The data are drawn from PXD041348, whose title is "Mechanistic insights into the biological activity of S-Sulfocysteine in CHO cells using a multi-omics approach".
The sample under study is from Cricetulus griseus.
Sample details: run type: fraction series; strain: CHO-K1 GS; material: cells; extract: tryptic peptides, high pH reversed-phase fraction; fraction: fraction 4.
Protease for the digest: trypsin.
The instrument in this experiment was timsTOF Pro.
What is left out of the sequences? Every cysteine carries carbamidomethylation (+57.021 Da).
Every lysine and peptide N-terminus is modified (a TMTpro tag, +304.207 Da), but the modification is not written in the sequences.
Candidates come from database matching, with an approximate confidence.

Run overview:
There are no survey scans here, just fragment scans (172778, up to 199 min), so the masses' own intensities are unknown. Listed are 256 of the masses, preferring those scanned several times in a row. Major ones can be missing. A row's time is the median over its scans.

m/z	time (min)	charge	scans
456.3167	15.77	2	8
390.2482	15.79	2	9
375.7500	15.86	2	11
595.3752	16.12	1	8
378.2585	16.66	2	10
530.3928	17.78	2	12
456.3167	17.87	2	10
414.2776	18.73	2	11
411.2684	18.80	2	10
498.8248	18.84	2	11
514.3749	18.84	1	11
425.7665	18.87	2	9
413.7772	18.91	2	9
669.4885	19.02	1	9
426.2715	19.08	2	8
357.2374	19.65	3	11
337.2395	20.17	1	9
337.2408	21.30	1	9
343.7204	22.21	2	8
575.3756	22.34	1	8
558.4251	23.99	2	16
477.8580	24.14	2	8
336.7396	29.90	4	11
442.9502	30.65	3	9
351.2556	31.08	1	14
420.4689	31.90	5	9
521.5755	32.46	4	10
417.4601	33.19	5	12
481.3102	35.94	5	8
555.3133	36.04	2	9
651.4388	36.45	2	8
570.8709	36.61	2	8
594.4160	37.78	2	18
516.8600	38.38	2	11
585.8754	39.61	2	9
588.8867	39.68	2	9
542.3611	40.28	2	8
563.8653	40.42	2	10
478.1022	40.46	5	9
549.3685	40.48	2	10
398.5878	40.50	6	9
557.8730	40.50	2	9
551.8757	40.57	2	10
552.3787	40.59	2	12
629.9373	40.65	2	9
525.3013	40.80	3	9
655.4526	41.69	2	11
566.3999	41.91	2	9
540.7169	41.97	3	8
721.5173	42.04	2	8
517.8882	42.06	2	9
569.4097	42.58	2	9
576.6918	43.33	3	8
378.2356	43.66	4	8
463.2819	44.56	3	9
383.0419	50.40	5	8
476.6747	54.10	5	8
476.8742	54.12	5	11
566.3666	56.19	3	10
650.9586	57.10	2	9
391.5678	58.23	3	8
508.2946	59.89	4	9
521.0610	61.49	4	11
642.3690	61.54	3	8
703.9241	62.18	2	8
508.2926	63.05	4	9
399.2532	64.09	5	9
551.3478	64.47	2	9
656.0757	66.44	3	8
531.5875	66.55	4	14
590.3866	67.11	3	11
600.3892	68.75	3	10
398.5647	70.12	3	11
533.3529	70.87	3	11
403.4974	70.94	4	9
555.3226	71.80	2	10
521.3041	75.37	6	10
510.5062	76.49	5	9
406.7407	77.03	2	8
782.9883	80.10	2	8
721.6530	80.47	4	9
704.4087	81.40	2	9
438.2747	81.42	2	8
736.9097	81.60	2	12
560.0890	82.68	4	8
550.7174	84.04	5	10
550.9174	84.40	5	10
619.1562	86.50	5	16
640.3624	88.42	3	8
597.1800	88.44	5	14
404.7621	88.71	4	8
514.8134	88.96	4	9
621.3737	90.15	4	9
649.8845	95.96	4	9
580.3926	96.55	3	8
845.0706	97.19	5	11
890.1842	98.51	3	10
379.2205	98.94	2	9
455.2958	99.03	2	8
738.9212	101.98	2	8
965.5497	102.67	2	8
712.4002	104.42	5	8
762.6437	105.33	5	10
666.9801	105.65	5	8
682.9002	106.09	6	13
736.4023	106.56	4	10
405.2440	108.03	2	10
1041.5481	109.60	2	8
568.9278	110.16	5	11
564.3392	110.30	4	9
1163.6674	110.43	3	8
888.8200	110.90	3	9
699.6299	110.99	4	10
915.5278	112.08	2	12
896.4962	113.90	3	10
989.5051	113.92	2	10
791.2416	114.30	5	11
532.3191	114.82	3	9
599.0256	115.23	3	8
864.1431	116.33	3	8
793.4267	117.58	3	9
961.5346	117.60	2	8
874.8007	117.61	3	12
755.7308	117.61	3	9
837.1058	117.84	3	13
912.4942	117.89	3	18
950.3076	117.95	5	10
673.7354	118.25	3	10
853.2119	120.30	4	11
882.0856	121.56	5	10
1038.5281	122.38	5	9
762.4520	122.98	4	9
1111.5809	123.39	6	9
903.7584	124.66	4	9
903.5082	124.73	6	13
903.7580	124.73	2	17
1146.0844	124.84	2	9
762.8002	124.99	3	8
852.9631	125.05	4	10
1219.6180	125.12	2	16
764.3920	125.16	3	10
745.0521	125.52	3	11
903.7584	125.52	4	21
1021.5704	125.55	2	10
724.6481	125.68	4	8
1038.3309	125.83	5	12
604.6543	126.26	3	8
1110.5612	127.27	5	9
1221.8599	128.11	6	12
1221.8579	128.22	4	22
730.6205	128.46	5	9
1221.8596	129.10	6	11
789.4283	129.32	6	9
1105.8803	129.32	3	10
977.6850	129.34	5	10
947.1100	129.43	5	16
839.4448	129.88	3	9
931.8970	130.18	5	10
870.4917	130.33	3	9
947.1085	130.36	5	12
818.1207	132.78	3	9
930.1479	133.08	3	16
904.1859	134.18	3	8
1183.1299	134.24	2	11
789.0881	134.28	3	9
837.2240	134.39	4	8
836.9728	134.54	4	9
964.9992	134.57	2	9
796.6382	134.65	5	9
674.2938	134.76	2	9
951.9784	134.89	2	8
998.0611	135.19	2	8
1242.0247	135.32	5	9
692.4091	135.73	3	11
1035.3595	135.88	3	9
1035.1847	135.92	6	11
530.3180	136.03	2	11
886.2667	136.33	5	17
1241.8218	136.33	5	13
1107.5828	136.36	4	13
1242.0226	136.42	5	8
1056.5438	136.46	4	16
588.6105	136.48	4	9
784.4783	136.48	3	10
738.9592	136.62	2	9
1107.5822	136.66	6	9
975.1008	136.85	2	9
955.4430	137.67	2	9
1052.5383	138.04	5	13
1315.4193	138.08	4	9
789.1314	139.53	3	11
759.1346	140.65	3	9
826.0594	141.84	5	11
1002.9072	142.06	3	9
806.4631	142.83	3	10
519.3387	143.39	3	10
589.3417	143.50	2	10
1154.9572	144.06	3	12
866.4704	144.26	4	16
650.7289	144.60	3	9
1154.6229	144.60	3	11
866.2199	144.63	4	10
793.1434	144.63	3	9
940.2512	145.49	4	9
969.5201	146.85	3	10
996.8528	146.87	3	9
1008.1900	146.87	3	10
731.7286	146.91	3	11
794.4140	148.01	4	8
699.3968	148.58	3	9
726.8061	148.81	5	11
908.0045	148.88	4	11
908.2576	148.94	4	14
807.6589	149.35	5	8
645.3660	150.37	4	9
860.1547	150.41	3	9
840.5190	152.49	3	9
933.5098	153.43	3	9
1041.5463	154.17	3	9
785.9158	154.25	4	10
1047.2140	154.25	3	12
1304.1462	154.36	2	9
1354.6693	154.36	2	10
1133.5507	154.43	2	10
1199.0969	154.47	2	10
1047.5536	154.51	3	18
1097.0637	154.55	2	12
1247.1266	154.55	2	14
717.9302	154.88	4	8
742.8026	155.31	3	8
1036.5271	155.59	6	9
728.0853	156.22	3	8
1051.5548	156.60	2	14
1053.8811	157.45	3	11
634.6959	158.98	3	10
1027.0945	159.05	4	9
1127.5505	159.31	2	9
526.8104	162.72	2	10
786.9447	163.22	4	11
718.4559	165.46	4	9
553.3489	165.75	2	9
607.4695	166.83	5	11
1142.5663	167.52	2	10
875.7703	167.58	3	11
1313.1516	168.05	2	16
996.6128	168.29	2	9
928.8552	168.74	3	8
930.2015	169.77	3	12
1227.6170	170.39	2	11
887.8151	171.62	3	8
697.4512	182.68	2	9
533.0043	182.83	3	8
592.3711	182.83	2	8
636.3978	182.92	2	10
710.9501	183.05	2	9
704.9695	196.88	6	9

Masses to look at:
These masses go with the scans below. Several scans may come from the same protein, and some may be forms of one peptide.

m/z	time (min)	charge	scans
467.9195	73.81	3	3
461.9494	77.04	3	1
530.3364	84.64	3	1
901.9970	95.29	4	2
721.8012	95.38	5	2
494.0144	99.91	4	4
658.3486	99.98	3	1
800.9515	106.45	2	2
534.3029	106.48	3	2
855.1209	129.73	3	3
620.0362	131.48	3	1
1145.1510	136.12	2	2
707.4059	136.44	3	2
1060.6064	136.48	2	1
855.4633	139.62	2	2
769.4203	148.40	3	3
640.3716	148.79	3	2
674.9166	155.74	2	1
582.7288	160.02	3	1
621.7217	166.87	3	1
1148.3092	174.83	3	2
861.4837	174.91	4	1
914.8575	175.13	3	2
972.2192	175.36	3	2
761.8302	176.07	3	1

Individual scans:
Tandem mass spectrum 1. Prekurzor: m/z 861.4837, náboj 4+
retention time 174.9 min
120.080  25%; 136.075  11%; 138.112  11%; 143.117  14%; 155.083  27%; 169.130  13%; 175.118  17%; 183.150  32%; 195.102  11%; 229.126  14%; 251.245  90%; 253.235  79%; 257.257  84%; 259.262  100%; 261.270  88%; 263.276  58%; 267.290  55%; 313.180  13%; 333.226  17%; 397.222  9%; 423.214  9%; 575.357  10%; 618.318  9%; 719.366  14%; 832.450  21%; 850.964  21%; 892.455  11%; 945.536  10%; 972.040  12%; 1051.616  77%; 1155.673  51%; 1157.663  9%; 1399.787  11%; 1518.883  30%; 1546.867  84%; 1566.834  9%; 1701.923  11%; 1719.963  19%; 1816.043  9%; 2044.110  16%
Best candidate: CGPKPPPGFPGLETMLPLLLTAVSEGR
Assignment confidence: 0.90
Could also be: none in contention
From: Multifunctional protein CAD (Cad, A0A9J7GDP4)
Ions assigned:
- imm. F, 120.08
- y1, 175.12
- y6, 618.32
- y7, 719.37
- y8, 832.45
- b11^2, 850.96
- y9, 945.54
- b13^2, 972.04
- b4, 1051.62
- y11, 1155.67
- b8, 1399.79
- b9, 1546.87
- b14, 2044.11

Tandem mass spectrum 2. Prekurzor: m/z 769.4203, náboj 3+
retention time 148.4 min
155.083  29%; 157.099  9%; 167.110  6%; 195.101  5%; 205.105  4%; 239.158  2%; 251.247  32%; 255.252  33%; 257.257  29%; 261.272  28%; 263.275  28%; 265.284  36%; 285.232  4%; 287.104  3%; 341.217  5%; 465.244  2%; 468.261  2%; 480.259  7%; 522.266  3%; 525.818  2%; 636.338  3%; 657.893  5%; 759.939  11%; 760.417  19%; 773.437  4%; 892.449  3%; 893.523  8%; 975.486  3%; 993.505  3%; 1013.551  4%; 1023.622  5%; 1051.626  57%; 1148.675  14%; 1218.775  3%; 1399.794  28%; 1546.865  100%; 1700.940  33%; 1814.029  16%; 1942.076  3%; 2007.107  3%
Compared with scan 1, the neutral mass is about 1136.67 Da lighter. The peaks in common include scan 1's b4, b8 and b9.
Best candidate: CGPKPPPGFPGLETML
Assignment confidence: 0.99
Could also be: none in contention
From: Multifunctional protein CAD (Cad, A0A9J7GDP4)
Ions assigned:
- int. GP, 155.08
- b1, 465.24
- b2, 522.27
- b14-H2O^2, 1013.55
- a4, 1023.62
- b4, 1051.63
- b5, 1148.68
- b8, 1399.79
- b9, 1546.87
- b11, 1700.94
- b12, 1814.03

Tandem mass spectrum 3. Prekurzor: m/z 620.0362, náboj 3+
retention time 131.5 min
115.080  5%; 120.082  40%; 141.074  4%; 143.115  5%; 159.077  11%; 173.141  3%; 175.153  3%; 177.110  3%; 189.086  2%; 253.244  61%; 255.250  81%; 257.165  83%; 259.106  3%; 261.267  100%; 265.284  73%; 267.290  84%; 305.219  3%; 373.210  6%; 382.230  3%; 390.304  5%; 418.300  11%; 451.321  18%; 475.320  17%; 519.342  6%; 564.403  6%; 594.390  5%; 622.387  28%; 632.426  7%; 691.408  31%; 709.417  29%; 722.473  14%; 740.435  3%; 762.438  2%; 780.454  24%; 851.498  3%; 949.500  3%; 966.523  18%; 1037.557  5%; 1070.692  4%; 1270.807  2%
Best candidate: IGFSAADAVTGLK
Assignment confidence: 0.99
Could also be: none in contention
From: Acetyl-coenzyme A transporter 1 (Slc33a1, G3H231)
Ions assigned:
- imm. F, 120.08
- a1, 390.30
- b1, 418.30
- y1, 451.32
- b2, 475.32
- y2, 564.40
- a3, 594.39
- b3, 622.39
- b4-H2O, 691.41
- b4, 709.42
- y4, 722.47
- b5-H2O, 762.44
- b5, 780.45
- b6, 851.50
- b7, 966.52
- b8, 1037.56

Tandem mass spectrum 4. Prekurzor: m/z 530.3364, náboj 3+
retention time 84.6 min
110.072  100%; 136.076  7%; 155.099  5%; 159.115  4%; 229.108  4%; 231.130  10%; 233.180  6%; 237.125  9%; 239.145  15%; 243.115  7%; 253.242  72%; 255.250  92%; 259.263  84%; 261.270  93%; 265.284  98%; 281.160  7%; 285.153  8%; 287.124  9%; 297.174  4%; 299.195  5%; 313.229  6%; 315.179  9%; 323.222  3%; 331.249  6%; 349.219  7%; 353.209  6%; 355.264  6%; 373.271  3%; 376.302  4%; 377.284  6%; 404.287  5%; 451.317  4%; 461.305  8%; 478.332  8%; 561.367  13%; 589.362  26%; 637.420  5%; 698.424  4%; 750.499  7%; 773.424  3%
Best candidate: VGQHILSVK
Assignment confidence: 0.55
Could also be: another sequence or form (0.45)
From: Multifunctional protein CAD (Cad, A0A9J7GDP4), if the peptide is right
Ions assigned:
- imm. H, 110.07
- b1, 404.29
- y1, 451.32
- b2, 461.31
- a3, 561.37
- b3, 589.36
- y3, 637.42
- y4, 750.50

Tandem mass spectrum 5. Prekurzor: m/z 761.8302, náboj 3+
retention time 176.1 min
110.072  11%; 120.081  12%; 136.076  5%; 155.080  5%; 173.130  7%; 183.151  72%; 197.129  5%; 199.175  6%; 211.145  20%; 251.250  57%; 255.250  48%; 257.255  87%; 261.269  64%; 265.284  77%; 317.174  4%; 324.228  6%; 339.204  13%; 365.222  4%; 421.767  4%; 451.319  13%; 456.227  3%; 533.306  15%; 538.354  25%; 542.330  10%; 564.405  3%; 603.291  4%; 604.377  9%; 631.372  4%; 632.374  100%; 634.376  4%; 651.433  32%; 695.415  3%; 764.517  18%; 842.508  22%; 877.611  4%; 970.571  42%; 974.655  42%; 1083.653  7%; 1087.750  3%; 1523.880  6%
Best candidate: PMVPLQIILPLIISK
Assignment confidence: 0.99
Could also be: none in contention
From: Acetyl-coenzyme A transporter 1 (Slc33a1, G3H231)
Ions assigned:
- int. ILP, 324.23
- int. PLQ, 339.20
- y1, 451.32
- b2, 533.31
- y2, 538.35
- a3, 604.38
- b3, 632.37
- y3, 651.43
- y4, 764.52
- b5, 842.51
- y5, 877.61
- b6, 970.57
- y6, 974.66
- b7, 1083.65
- y7, 1087.75

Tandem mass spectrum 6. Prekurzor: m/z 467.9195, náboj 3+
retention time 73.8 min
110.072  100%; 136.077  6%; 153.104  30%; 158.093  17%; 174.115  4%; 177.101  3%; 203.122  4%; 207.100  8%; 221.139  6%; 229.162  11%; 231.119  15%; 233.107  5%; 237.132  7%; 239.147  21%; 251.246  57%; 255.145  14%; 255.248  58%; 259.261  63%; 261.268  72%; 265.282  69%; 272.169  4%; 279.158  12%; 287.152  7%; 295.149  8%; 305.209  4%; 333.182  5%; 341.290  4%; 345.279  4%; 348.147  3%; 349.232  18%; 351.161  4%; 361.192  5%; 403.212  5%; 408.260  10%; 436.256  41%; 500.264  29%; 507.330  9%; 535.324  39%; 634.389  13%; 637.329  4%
Best candidate: MVVMHPMPR
Assignment confidence: 0.99
Could also be: none in contention
From: Multifunctional protein CAD (Cad, A0A9J7GDP4)
Ions assigned:
- imm. H, 110.07
- y1-NH3, 158.09
- y2-NH3, 255.15
- y2, 272.17
- y3, 403.21
- a1, 408.26
- b1, 436.26
- y4, 500.26
- a2, 507.33
- b2, 535.32
- b3, 634.39
- y5, 637.33

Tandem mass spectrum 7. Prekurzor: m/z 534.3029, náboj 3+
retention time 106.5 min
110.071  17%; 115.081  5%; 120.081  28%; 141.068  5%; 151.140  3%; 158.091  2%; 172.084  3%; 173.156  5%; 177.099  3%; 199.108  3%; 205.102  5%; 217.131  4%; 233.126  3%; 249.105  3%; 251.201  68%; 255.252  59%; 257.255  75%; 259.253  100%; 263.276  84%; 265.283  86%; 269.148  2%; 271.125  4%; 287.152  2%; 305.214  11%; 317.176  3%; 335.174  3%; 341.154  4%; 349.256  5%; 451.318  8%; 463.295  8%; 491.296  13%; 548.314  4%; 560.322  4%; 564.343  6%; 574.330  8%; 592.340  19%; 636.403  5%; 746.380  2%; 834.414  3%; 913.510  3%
Best candidate: WTPFEGQK
Assignment confidence: 0.90
Could also be: none in contention
From: Multifunctional protein CAD (Cad, A0A9J7GDP4)
Ions assigned:
- imm. F, 120.08
- tag ion, 305.21
- y1, 451.32
- a1, 463.30
- b1, 491.30
- a2, 564.34
- b2-H2O, 574.33
- b2, 592.34
- y3, 636.40

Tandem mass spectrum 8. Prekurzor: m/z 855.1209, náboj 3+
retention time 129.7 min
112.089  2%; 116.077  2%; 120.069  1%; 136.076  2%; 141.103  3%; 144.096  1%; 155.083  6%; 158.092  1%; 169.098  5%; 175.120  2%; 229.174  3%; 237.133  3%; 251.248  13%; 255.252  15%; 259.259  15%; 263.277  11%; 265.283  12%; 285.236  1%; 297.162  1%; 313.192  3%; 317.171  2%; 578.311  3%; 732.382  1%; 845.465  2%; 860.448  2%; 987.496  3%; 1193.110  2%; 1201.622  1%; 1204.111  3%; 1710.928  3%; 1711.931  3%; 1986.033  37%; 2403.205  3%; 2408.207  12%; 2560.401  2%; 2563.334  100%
Best candidate: ASDPGLPAMYLRPGAGISWGSR
Assignment confidence: 0.60
Could also be: another sequence or form (0.40)
From: Multifunctional protein CAD (Cad, A0A9J7GDP4), if the peptide is right
Ions assigned:
- imm. Y, 136.08
- y1-NH3, 158.09
- y1, 175.12
- b3, 578.31
- b5, 732.38
- b6, 845.47
- y10, 987.50
- y19, 1986.03
- prec, 2563.33

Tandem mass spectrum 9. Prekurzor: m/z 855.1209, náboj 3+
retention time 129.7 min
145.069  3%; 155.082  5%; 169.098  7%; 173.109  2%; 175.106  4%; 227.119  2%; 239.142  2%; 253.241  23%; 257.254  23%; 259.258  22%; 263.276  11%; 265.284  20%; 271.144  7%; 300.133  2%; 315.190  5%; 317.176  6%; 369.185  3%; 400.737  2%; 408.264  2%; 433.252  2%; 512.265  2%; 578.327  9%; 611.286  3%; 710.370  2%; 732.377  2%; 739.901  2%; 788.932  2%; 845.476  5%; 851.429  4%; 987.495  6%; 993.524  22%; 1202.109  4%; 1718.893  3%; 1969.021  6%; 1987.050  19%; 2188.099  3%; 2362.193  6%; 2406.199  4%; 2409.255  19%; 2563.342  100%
Best candidate: ASDPGLPAMYLRPGAGISWGSR
Assignment confidence: 0.85
Could also be: another sequence or form (0.15)
From: Multifunctional protein CAD (Cad, A0A9J7GDP4)
Ions assigned:
- y13^2, 710.37
- b5, 732.38
- b12^2, 788.93
- b6, 845.48
- y16-NH3^2, 851.43
- y10, 987.50
- y19^2, 993.52
- y16, 1718.89
- y19-NH3, 1969.02
- y21, 2188.10
- prec, 2563.34

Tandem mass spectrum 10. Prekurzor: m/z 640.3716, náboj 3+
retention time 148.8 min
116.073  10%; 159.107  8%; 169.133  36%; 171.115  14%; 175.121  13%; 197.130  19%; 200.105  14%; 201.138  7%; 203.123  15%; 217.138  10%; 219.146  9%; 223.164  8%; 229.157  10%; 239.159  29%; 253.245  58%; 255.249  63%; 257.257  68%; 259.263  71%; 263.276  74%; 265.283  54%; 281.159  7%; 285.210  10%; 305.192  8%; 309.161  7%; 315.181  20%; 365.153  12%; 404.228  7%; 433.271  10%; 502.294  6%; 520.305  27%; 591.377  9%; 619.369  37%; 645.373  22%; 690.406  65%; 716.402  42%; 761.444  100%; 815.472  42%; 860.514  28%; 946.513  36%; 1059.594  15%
Best candidate: QSVAAVLMVAQLTQR
Assignment confidence: 0.99
Could also be: none in contention
From: Multifunctional protein CAD (Cad, A0A9J7GDP4)
Ions assigned:
- y1, 175.12
- y3, 404.23
- b1, 433.27
- b2-H2O, 502.29
- b2, 520.31
- a3, 591.38
- b3, 619.37
- y5, 645.37
- b4, 690.41
- y6, 716.40
- b5, 761.44
- y7, 815.47
- b6, 860.51
- y8, 946.51
- y9, 1059.59

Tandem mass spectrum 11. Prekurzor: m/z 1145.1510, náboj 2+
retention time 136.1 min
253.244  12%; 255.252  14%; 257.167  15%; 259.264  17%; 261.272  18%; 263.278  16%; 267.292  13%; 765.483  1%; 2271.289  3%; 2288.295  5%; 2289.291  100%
Best candidate: LGGAVLSFSEATSSVQK
Assignment confidence: 0.60
Could also be: another sequence or form (0.40)
From: Multifunctional protein CAD (Cad, A0A9J7GDP4), if the peptide is right
Ions assigned:
- y4, 765.48
- prec, 2289.29

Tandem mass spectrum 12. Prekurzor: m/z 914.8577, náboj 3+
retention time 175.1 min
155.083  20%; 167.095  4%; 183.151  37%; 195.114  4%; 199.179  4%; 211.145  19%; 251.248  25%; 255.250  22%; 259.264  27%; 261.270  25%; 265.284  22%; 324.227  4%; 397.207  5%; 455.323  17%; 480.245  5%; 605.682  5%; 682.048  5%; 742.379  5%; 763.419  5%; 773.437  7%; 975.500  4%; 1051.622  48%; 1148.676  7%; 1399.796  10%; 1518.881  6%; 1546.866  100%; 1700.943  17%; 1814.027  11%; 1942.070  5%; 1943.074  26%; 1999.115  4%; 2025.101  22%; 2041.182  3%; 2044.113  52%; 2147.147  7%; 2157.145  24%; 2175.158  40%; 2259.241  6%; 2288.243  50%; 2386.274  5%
Against scan 2, the neutral mass is about 436.31 Da heavier. The peaks in common include scan 2's b4, b5, b8, b9, b11 and b12.
Best candidate: CGPKPPPGFPGLETMLPLLL
Assignment confidence: 0.99
Could also be: none in contention
From: Multifunctional protein CAD (Cad, A0A9J7GDP4)
Ions assigned:
- int. GP, 155.08
- int. LP-CO, 183.15
- int. PP, 195.11
- int. LP, 211.15
- int. LPL, 324.23
- int. PGLE, 397.21
- y4, 455.32
- b4, 1051.62
- b5, 1148.68
- b8, 1399.80
- a9, 1518.88
- b9, 1546.87
- b11, 1700.94
- b12, 1814.03
- b13, 1943.07
- b14, 2044.11
- b15-H2O, 2157.15
- b15, 2175.16
- b16, 2288.24

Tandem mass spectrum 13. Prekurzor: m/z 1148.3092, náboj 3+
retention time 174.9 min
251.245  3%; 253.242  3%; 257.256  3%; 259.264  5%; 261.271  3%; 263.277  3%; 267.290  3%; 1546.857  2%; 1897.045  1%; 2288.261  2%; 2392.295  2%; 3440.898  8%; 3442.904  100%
Best candidate: CGPKPPPGFPGLETMLPLLLTAVSEGR
Assignment confidence: 0.60
Could also be: another sequence or form (0.40)
From: Multifunctional protein CAD (Cad, A0A9J7GDP4), if the peptide is right
Ions assigned:
- b9, 1546.86
- y18, 1897.05
- b16, 2288.26
- y23, 2392.30
- prec, 3442.90

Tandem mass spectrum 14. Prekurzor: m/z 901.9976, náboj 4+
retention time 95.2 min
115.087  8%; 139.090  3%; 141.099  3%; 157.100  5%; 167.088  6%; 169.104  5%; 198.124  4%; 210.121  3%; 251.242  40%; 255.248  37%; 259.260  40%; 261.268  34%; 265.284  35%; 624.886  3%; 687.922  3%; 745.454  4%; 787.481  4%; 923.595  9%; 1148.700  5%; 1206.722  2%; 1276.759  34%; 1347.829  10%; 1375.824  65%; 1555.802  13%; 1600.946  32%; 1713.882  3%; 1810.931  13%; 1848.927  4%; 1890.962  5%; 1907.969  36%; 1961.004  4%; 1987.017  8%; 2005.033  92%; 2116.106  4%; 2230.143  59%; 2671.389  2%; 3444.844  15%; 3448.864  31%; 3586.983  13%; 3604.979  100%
Best candidate: KWPQGAVPQPPPSAPATTEVTTTPERPR
Assignment confidence: 0.90
Could also be: none in contention
From: Multifunctional protein CAD (Cad, A0A9J7GDP4)
Ions assigned:
- b2, 923.60
- b4, 1148.70
- b6, 1276.76
- a7, 1347.83
- b7, 1375.82
- y14, 1555.80
- b9, 1600.95
- y16, 1713.88
- y17, 1810.93
- y18-NH3, 1890.96
- y18, 1907.97
- y19-H2O, 1987.02
- y19, 2005.03
- y21, 2230.14
- prec, 3604.98

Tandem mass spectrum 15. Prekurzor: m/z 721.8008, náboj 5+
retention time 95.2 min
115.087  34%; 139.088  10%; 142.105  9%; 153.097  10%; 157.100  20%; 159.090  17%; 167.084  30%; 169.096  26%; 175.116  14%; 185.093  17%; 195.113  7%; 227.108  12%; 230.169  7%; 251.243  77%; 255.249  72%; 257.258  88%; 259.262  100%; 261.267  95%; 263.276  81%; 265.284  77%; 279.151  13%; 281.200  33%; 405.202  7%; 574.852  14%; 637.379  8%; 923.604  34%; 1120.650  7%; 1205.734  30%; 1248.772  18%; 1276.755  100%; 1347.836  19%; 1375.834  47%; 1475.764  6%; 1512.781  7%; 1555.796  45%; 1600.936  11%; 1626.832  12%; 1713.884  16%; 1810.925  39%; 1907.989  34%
Same neutral mass as scan 14, at another charge and at about the same time. Recurring here: that scan's b2, b6, b7, b9, y14, y16, y17 and y18.
Best candidate: KWPQGAVPQPPPSAPATTEVTTTPERPR
Assignment confidence: 0.90
Could also be: none in contention
From: Multifunctional protein CAD (Cad, A0A9J7GDP4)
Ions assigned:
- imm. W, 159.09
- y1, 175.12
- b4^2, 574.85
- b2, 923.60
- b5, 1205.73
- a6, 1248.77
- b6, 1276.76
- a7, 1347.84
- b7, 1375.83
- y14, 1555.80
- b9, 1600.94
- y15, 1626.83
- y16, 1713.88
- y17, 1810.93
- y18, 1907.99

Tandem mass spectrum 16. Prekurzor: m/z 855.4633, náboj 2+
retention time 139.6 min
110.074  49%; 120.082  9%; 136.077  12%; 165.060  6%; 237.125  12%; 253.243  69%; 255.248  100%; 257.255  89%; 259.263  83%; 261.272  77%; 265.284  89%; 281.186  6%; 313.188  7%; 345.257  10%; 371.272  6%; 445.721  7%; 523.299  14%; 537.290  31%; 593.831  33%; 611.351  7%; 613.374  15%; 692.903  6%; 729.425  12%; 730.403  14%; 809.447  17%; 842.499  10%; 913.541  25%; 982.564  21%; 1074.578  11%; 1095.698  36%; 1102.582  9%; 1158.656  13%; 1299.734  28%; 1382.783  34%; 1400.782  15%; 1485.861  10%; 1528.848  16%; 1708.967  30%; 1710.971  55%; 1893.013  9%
Best candidate: TVHSLACLLTQY
Assignment confidence: 0.99
Could also be: none in contention
From: Multifunctional protein CAD (Cad, A0A9J7GDP4)
Ions assigned:
- imm. H, 110.07
- imm. Y, 136.08
- b7^2, 537.29
- b8^2, 593.83
- b4, 729.43
- b5, 842.50
- b6, 913.54
- b9, 1299.73
- b10-H2O, 1382.78
- b10, 1400.78
- b11, 1528.85

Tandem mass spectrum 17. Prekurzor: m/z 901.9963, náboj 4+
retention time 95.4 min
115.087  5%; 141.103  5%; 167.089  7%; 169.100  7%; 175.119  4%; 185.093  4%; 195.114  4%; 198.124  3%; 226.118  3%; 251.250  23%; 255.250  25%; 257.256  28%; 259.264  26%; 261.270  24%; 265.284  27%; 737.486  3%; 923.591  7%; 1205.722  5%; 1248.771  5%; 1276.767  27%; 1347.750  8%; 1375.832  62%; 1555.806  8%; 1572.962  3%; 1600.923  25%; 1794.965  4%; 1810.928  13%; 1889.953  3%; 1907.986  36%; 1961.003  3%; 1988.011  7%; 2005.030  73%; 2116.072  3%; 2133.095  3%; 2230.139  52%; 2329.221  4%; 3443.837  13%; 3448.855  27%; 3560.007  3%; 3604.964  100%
Same precursor as scan 14 and at about the same time. Shared peaks include that scan's b2, b6, b7, y14, y17, y18, y19 and y21.
Best candidate: KWPQGAVPQPPPSAPATTEVTTTPERPR
Assignment confidence: 0.90
Could also be: none in contention
From: Multifunctional protein CAD (Cad, A0A9J7GDP4)
Ions assigned:
- y1, 175.12
- int. PS, 185.09
- int. PP, 195.11
- int. PQ-CO, 198.12
- int. PQ, 226.12
- b2, 923.59
- b5, 1205.72
- a6, 1248.77
- b6, 1276.77
- b7, 1375.83
- y14, 1555.81
- y17, 1810.93
- y18-H2O, 1889.95
- y18, 1907.99
- y19-NH3, 1988.01
- y19, 2005.03
- y20-NH3, 2116.07
- y20, 2133.10
- y21, 2230.14
- y22, 2329.22
- prec, 3604.96

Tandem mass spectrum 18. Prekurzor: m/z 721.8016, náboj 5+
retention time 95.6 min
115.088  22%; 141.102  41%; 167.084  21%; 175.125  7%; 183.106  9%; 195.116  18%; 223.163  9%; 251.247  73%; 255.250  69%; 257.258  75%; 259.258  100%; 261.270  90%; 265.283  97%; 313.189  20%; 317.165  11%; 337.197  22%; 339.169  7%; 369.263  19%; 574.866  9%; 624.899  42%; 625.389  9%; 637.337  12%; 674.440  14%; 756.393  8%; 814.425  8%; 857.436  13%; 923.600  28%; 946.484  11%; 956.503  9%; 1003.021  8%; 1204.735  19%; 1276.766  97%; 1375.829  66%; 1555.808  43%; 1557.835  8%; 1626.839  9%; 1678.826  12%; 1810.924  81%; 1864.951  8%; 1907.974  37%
The same precursor as scan 15 and at about the same time. Shared peaks include scan 15's b2, b4^2, b6, b7, y14, y15, y17 and y18.
Best candidate: KWPQGAVPQPPPSAPATTEVTTTPERPR
Assignment confidence: 0.90
Could also be: none in contention
From: Multifunctional protein CAD (Cad, A0A9J7GDP4)
Ions assigned:
- b1^2, 369.26
- b4^2, 574.87
- y5-NH3, 637.34
- y16^2, 857.44
- b2, 923.60
- y19^2, 1003.02
- b6, 1276.77
- b7, 1375.83
- y14, 1555.81
- y15, 1626.84
- y17, 1810.92
- y18, 1907.97

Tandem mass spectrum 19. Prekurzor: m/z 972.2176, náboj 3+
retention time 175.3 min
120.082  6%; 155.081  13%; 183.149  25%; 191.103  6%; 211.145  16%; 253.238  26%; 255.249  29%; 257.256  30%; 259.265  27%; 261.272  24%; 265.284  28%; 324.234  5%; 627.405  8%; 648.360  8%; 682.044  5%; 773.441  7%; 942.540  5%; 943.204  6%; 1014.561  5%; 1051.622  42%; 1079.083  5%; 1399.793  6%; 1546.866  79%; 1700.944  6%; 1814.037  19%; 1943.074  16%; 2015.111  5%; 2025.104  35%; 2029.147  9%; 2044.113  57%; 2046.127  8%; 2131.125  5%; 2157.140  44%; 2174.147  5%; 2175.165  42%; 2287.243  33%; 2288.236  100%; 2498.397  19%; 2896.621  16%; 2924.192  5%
Compared with scan 12, the neutral mass is about 172.08 Da heavier. The peaks in common include that scan's b8, b9, b11, b12, b13, b14, b15 and b16. Shifted by that mass: scan 12's y4 to 627.41 (y6 here).
Best candidate: CGPKPPPGFPGLETMLPLLLTA
Assignment confidence: 0.99
Could also be: none in contention
From: Multifunctional protein CAD (Cad, A0A9J7GDP4)
Ions assigned:
- imm. F, 120.08
- int. GP, 155.08
- int. LP-CO, 183.15
- y2, 191.10
- int. LP, 211.15
- y6, 627.41
- b4, 1051.62
- b15-H2O^2, 1079.08
- b8, 1399.79
- b9, 1546.87
- b11, 1700.94
- b12, 1814.04
- b13, 1943.07
- b14, 2044.11
- b15-H2O, 2157.14
- b15, 2175.17
- b16, 2288.24
- b18, 2498.40

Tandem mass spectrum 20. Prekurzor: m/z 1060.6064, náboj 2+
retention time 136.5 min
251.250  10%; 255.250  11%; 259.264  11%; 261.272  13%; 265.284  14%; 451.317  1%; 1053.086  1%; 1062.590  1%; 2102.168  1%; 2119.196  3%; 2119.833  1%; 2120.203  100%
Best candidate: YTAGPQPLNIFYK
Assignment confidence: 0.60
Could also be: another sequence or form (0.40)
From: Acetyl-coenzyme A transporter 1 (Slc33a1, G3H231), if the peptide is right
Ions assigned:
- y1, 451.32
- prec, 2120.20

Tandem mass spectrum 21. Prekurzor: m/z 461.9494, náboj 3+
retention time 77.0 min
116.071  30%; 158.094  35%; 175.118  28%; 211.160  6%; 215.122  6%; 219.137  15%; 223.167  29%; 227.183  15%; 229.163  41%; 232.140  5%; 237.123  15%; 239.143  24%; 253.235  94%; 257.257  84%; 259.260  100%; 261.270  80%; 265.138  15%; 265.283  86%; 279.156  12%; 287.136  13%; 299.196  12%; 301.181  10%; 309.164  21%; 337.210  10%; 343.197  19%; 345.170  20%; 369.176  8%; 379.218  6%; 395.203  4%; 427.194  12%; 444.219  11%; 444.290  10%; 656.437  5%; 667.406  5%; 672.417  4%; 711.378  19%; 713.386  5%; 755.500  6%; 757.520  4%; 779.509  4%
Best candidate: RVIPGLPDGR
Assignment confidence: 0.90
Could also be: none in contention
From: Multifunctional protein CAD (Cad, A0A9J7GDP4)
Ions assigned:
- y1-NH3, 158.09
- y1, 175.12
- y2, 232.14
- y5^2, 279.16
- y4-NH3, 427.19
- y4, 444.22
- b3-NH3, 656.44
- y7, 711.38

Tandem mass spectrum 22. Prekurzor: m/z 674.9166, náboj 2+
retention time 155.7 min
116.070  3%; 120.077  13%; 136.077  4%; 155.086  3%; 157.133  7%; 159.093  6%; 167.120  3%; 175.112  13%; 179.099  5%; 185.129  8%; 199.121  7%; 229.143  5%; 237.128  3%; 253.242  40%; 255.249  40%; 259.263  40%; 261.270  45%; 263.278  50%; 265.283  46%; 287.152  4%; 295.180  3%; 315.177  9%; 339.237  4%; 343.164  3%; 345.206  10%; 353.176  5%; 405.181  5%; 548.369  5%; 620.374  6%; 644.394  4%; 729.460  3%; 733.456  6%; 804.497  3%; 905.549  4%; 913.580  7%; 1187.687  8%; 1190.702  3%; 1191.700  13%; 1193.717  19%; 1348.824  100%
Best candidate: MALLATVLGR
Assignment confidence: 0.90
Could also be: none in contention
From: Multifunctional protein CAD (Cad, A0A9J7GDP4)
Ions assigned:
- b3, 620.37
- y7, 729.46
- b4, 733.46
- b5, 804.50
- b6, 905.55
- y9, 913.58
- prec, 1348.82

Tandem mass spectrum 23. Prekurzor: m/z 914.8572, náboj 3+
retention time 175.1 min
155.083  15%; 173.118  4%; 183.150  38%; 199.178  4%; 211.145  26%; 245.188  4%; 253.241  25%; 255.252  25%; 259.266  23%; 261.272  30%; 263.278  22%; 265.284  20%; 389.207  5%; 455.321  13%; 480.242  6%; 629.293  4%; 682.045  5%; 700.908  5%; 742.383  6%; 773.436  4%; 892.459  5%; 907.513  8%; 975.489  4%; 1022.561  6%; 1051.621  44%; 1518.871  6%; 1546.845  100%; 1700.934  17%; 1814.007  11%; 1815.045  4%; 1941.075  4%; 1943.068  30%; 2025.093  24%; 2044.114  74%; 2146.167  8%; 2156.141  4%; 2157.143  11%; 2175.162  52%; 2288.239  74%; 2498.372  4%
Same precursor as scan 12 and at about the same time. The peaks in common include scan 12's b4, b11, b12, b13, b14, b15, b16 and y4.
Best candidate: CGPKPPPGFPGLETMLPLLL
Assignment confidence: 0.90
Could also be: none in contention
From: Multifunctional protein CAD (Cad, A0A9J7GDP4)
Ions assigned:
- int. GP, 155.08
- int. LP-CO, 183.15
- int. LP, 211.15
- y2, 245.19
- y4, 455.32
- int. PGLETM, 629.29
- b12^2, 907.51
- b14^2, 1022.56
- b4, 1051.62
- b11, 1700.93
- b12, 1814.01
- b13, 1943.07
- b14, 2044.11
- b15-H2O, 2157.14
- b15, 2175.16
- b16, 2288.24
- b18, 2498.37

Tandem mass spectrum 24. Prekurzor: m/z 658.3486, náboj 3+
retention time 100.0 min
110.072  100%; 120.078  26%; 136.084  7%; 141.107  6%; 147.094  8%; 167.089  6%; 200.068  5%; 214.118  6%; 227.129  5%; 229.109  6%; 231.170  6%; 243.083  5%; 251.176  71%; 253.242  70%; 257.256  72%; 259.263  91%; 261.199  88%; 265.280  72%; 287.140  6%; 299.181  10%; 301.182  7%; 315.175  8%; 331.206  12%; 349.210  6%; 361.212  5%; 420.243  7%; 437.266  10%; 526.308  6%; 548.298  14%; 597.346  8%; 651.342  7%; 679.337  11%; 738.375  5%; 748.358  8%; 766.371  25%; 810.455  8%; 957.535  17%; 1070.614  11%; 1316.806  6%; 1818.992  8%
Best candidate: DQMSHLFNVAHTLR
Assignment confidence: 0.99
Could also be: none in contention
From: Multifunctional protein CAD (Cad, A0A9J7GDP4)
Ions assigned:
- imm. H, 110.07
- imm. F, 120.08
- y5^2, 299.18
- b1, 420.24
- y4, 526.31
- b2, 548.30
- y5, 597.35
- a3, 651.34
- b3, 679.34
- a4, 738.38
- b4-H2O, 748.36
- b4, 766.37
- y7, 810.46
- y8, 957.54
- y9, 1070.61

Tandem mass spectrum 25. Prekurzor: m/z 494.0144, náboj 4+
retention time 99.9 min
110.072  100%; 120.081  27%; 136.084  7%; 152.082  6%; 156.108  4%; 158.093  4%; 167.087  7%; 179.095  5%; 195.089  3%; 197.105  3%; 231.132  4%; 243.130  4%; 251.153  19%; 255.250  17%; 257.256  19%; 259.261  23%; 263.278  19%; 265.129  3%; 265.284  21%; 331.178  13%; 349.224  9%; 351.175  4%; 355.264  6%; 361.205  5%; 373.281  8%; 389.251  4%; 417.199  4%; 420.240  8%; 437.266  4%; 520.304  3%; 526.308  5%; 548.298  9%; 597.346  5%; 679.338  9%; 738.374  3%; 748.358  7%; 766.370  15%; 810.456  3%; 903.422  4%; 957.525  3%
Same neutral mass as scan 24, in a different charge state and at about the same time. Recurring here: scan 24's b1, b2, b3, b4, y4, y5, y7 and y8.
Best candidate: DQMSHLFNVAHTLR
Assignment confidence: 0.99
Could also be: none in contention
From: Multifunctional protein CAD (Cad, A0A9J7GDP4)
Ions assigned:
- imm. H, 110.07
- imm. F, 120.08
- y1-NH3, 158.09
- y3, 389.25
- b1, 420.24
- a2, 520.30
- y4, 526.31
- b2, 548.30
- y5, 597.35
- b3, 679.34
- a4, 738.37
- b4-H2O, 748.36
- b4, 766.37
- y7, 810.46
- b5, 903.42
- y8, 957.53

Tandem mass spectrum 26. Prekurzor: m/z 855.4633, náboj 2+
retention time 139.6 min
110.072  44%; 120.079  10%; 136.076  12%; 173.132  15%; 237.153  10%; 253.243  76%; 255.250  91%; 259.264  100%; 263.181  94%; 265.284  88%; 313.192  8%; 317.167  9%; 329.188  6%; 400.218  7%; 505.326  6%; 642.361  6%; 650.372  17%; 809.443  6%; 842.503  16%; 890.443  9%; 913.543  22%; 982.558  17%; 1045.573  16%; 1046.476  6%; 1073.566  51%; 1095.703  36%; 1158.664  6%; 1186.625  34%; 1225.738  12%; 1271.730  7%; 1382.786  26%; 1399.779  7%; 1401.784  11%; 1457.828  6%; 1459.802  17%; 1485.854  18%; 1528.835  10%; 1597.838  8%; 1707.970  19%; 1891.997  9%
The same precursor as scan 16 and at about the same time. The peaks in common include scan 16's b5, b6 and b11.
Best candidate: TVHSLACLLTQY
Assignment confidence: 0.99
Could also be: none in contention
From: Multifunctional protein CAD (Cad, A0A9J7GDP4)
Ions assigned:
- imm. H, 110.07
- imm. Y, 136.08
- b2, 505.33
- b9^2, 650.37
- b5, 842.50
- b6, 913.54
- a7, 1045.57
- b7, 1073.57
- b10-H2O, 1382.79
- b11, 1528.84

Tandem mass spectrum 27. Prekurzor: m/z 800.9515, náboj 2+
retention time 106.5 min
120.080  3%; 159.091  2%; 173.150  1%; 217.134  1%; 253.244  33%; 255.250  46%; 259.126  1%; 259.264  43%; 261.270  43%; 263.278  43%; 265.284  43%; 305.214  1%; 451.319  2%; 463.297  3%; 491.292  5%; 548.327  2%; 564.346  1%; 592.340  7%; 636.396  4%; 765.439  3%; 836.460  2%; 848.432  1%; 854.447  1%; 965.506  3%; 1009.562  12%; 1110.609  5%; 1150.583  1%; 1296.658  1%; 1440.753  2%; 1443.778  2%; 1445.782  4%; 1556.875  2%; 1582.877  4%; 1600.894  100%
The same neutral mass as scan 7, in a different charge state and at about the same time. The peaks in common include that scan's b1, b2, y1 and y3.
Best candidate: WTPFEGQK
Assignment confidence: 0.90
Could also be: none in contention
From: Multifunctional protein CAD (Cad, A0A9J7GDP4)
Ions assigned:
- imm. F, 120.08
- imm. W, 159.09
- tag ion, 305.21
- y1, 451.32
- a1, 463.30
- b1, 491.29
- a2, 564.35
- b2, 592.34
- y3, 636.40
- y4, 765.44
- b4, 836.46
- b5, 965.51
- y6, 1009.56
- y7, 1110.61
- b7, 1150.58
- prec, 1600.89

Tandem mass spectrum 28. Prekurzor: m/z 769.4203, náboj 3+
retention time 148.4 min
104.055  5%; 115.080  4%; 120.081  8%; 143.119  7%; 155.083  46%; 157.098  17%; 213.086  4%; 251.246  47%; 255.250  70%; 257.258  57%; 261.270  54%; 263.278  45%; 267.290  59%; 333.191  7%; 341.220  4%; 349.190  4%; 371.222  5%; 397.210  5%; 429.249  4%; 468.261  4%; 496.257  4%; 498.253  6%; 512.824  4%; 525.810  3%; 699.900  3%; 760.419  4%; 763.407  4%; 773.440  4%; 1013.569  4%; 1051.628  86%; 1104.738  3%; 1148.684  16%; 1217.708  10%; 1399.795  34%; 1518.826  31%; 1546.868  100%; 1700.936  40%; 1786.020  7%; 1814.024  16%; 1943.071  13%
Same precursor as scan 2 and at about the same time. Shared peaks include that scan's b4, b5, b8, b9, b11 and b12.
Best candidate: CGPKPPPGFPGLETML
Assignment confidence: 0.55
Could also be: another sequence or form (0.45)
From: Multifunctional protein CAD (Cad, A0A9J7GDP4), if the peptide is right
Ions assigned:
- imm. M, 104.06
- imm. F, 120.08
- int. PGLE, 397.21
- int. PPPGF, 496.26
- int. PGLET, 498.25
- prec-H2O^3, 763.41
- b14-H2O^2, 1013.57
- b4, 1051.63
- b5, 1148.68
- b8, 1399.80
- b9, 1546.87
- b11, 1700.94
- a12, 1786.02
- b12, 1814.02
- b13, 1943.07

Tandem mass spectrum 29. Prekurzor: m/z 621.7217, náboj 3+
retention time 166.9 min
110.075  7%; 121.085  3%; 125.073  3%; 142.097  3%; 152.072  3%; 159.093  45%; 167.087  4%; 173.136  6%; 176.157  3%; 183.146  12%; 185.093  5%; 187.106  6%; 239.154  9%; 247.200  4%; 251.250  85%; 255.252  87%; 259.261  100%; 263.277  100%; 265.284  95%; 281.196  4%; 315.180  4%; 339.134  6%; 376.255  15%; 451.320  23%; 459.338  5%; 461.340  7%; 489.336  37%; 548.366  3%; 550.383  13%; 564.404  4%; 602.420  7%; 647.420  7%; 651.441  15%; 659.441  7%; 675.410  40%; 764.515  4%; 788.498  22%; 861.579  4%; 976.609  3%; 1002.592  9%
Best candidate: ALWLVDPLTVK
Assignment confidence: 0.99
Could also be: none in contention
From: Acetyl-coenzyme A transporter 1 (Slc33a1, G3H231)
Ions assigned:
- imm. W, 159.09
- b1, 376.26
- y1, 451.32
- a2, 461.34
- b2, 489.34
- y2, 550.38
- a3, 647.42
- y3, 651.44
- b3, 675.41
- y4, 764.52
- b4, 788.50
- y5, 861.58
- y6, 976.61
- b6, 1002.59

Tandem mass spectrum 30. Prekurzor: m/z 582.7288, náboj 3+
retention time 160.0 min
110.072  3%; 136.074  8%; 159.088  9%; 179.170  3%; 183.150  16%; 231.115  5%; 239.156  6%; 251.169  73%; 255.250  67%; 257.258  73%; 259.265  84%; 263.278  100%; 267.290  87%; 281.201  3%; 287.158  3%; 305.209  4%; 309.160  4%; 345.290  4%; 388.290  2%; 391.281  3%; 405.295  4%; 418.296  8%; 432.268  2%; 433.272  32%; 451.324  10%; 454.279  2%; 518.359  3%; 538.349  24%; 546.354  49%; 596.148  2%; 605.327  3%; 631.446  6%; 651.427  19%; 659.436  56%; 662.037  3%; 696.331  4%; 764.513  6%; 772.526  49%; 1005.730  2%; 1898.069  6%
Compared with scan 5, the neutral mass is about 537.30 Da lighter. Shared peaks include scan 5's y1, y2, y3 and y4. Shifted by that mass: that scan's b6 to 433.27 (b1 here), b7 to 546.35 (b2 here).
Best candidate: QIILPLIISK
Assignment confidence: 0.99
Could also be: none in contention
From: Acetyl-coenzyme A transporter 1 (Slc33a1, G3H231)
Ions assigned:
- b1, 433.27
- y1, 451.32
- a2, 518.36
- y2, 538.35
- b2, 546.35
- a3, 631.45
- y3, 651.43
- b3, 659.44
- y4, 764.51
- b4, 772.53

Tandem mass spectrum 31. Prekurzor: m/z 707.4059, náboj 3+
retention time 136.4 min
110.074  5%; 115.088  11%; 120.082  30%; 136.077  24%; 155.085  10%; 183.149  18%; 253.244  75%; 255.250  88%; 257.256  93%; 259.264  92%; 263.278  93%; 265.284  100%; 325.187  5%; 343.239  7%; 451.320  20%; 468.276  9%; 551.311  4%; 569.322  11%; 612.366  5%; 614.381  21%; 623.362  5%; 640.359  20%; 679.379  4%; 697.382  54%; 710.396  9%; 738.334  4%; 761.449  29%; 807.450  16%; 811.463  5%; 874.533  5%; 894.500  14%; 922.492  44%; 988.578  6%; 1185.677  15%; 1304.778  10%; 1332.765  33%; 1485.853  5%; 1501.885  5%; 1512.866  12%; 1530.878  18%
Best candidate: YTAGPQPLNIFYK
Assignment confidence: 0.99
Could also be: none in contention
From: Acetyl-coenzyme A transporter 1 (Slc33a1, G3H231)
Ions assigned:
- imm. F, 120.08
- imm. Y, 136.08
- int. PLN, 325.19
- y1, 451.32
- b1, 468.28
- b2-H2O, 551.31
- b2, 569.32
- a3, 612.37
- y2, 614.38
- b3, 640.36
- b4, 697.38
- y3, 761.45
- y4, 874.53
- a6, 894.50
- b6, 922.49
- y5, 988.58

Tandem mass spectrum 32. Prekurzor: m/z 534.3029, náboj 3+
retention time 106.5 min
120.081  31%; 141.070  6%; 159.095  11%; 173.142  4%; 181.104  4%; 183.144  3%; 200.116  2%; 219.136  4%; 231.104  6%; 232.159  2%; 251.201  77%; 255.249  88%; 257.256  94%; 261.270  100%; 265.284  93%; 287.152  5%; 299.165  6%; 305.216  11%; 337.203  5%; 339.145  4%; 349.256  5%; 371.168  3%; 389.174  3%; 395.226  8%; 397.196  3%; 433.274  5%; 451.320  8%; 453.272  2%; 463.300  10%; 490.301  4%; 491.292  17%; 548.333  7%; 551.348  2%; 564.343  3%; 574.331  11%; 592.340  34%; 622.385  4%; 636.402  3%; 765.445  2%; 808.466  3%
The same precursor as scan 7 and at about the same time. The peaks in common include that scan's b1, b2, y1 and y3.
Best candidate: WTPFEGQK
Assignment confidence: 0.99
Could also be: none in contention
From: Multifunctional protein CAD (Cad, A0A9J7GDP4)
Ions assigned:
- imm. F, 120.08
- tag ion, 305.22
- y1, 451.32
- a1, 463.30
- b1, 491.29
- a2, 564.34
- b2-H2O, 574.33
- b2, 592.34
- y3, 636.40
- y4, 765.45

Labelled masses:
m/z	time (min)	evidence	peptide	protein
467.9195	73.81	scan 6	MVVMHPMPR	Cad
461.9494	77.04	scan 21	RVIPGLPDGR	Cad
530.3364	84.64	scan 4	VGQHILSVK (uncertain)	Cad, if the peptide is right
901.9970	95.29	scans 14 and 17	KWPQGAVPQPPPSAPATTEVTTTPERPR	Cad
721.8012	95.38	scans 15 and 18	KWPQGAVPQPPPSAPATTEVTTTPERPR	Cad
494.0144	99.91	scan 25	DQMSHLFNVAHTLR	Cad
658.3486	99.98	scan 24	DQMSHLFNVAHTLR	Cad
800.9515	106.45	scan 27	WTPFEGQK	Cad
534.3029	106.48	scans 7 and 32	WTPFEGQK	Cad
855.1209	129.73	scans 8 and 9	ASDPGLPAMYLRPGAGISWGSR	Cad
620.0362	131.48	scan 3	IGFSAADAVTGLK	Slc33a1
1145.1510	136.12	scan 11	LGGAVLSFSEATSSVQK (uncertain)	Cad, if the peptide is right
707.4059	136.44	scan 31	YTAGPQPLNIFYK	Slc33a1
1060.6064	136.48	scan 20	YTAGPQPLNIFYK (uncertain)	Slc33a1, if the peptide is right
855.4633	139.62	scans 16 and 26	TVHSLACLLTQY	Cad
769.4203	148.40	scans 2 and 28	CGPKPPPGFPGLETML	Cad
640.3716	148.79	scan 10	QSVAAVLMVAQLTQR	Cad
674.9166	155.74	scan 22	MALLATVLGR	Cad
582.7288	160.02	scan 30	QIILPLIISK	Slc33a1
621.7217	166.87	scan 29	ALWLVDPLTVK	Slc33a1
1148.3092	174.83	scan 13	CGPKPPPGFPGLETMLPLLLTAVSEGR (uncertain)	Cad, if the peptide is right
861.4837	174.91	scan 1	CGPKPPPGFPGLETMLPLLLTAVSEGR	Cad
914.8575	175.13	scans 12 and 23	CGPKPPPGFPGLETMLPLLL	Cad
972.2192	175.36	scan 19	CGPKPPPGFPGLETMLPLLLTA	Cad
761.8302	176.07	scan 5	PMVPLQIILPLIISK	Slc33a1

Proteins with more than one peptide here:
- Scans 1, 2, 6, 7, 9, 10, 12, 14, 15, 16, 17, 18, 19, 21, 22, 23, 24, 25, 26, 27 and 32: 13 peptides of Multifunctional protein CAD (Cad, A0A9J7GDP4). These scans cover residues 1594-1608, 1696-1722, 1771-1778, 1811-1848, 1858-1879, 1952-1965, 2103-2114, 2196-2204 and 2232-2241 of its 2242 residues. Scans 4, 8, 11, 13 and 28 may belong here too.
- Scans 3, 5, 29, 30 and 31: 5 peptides of Acetyl-coenzyme A transporter 1 (Slc33a1, G3H231). These scans cover residues 323-335, 352-379 and 468-478 of its 550 residues. Scan 20 may belong here too.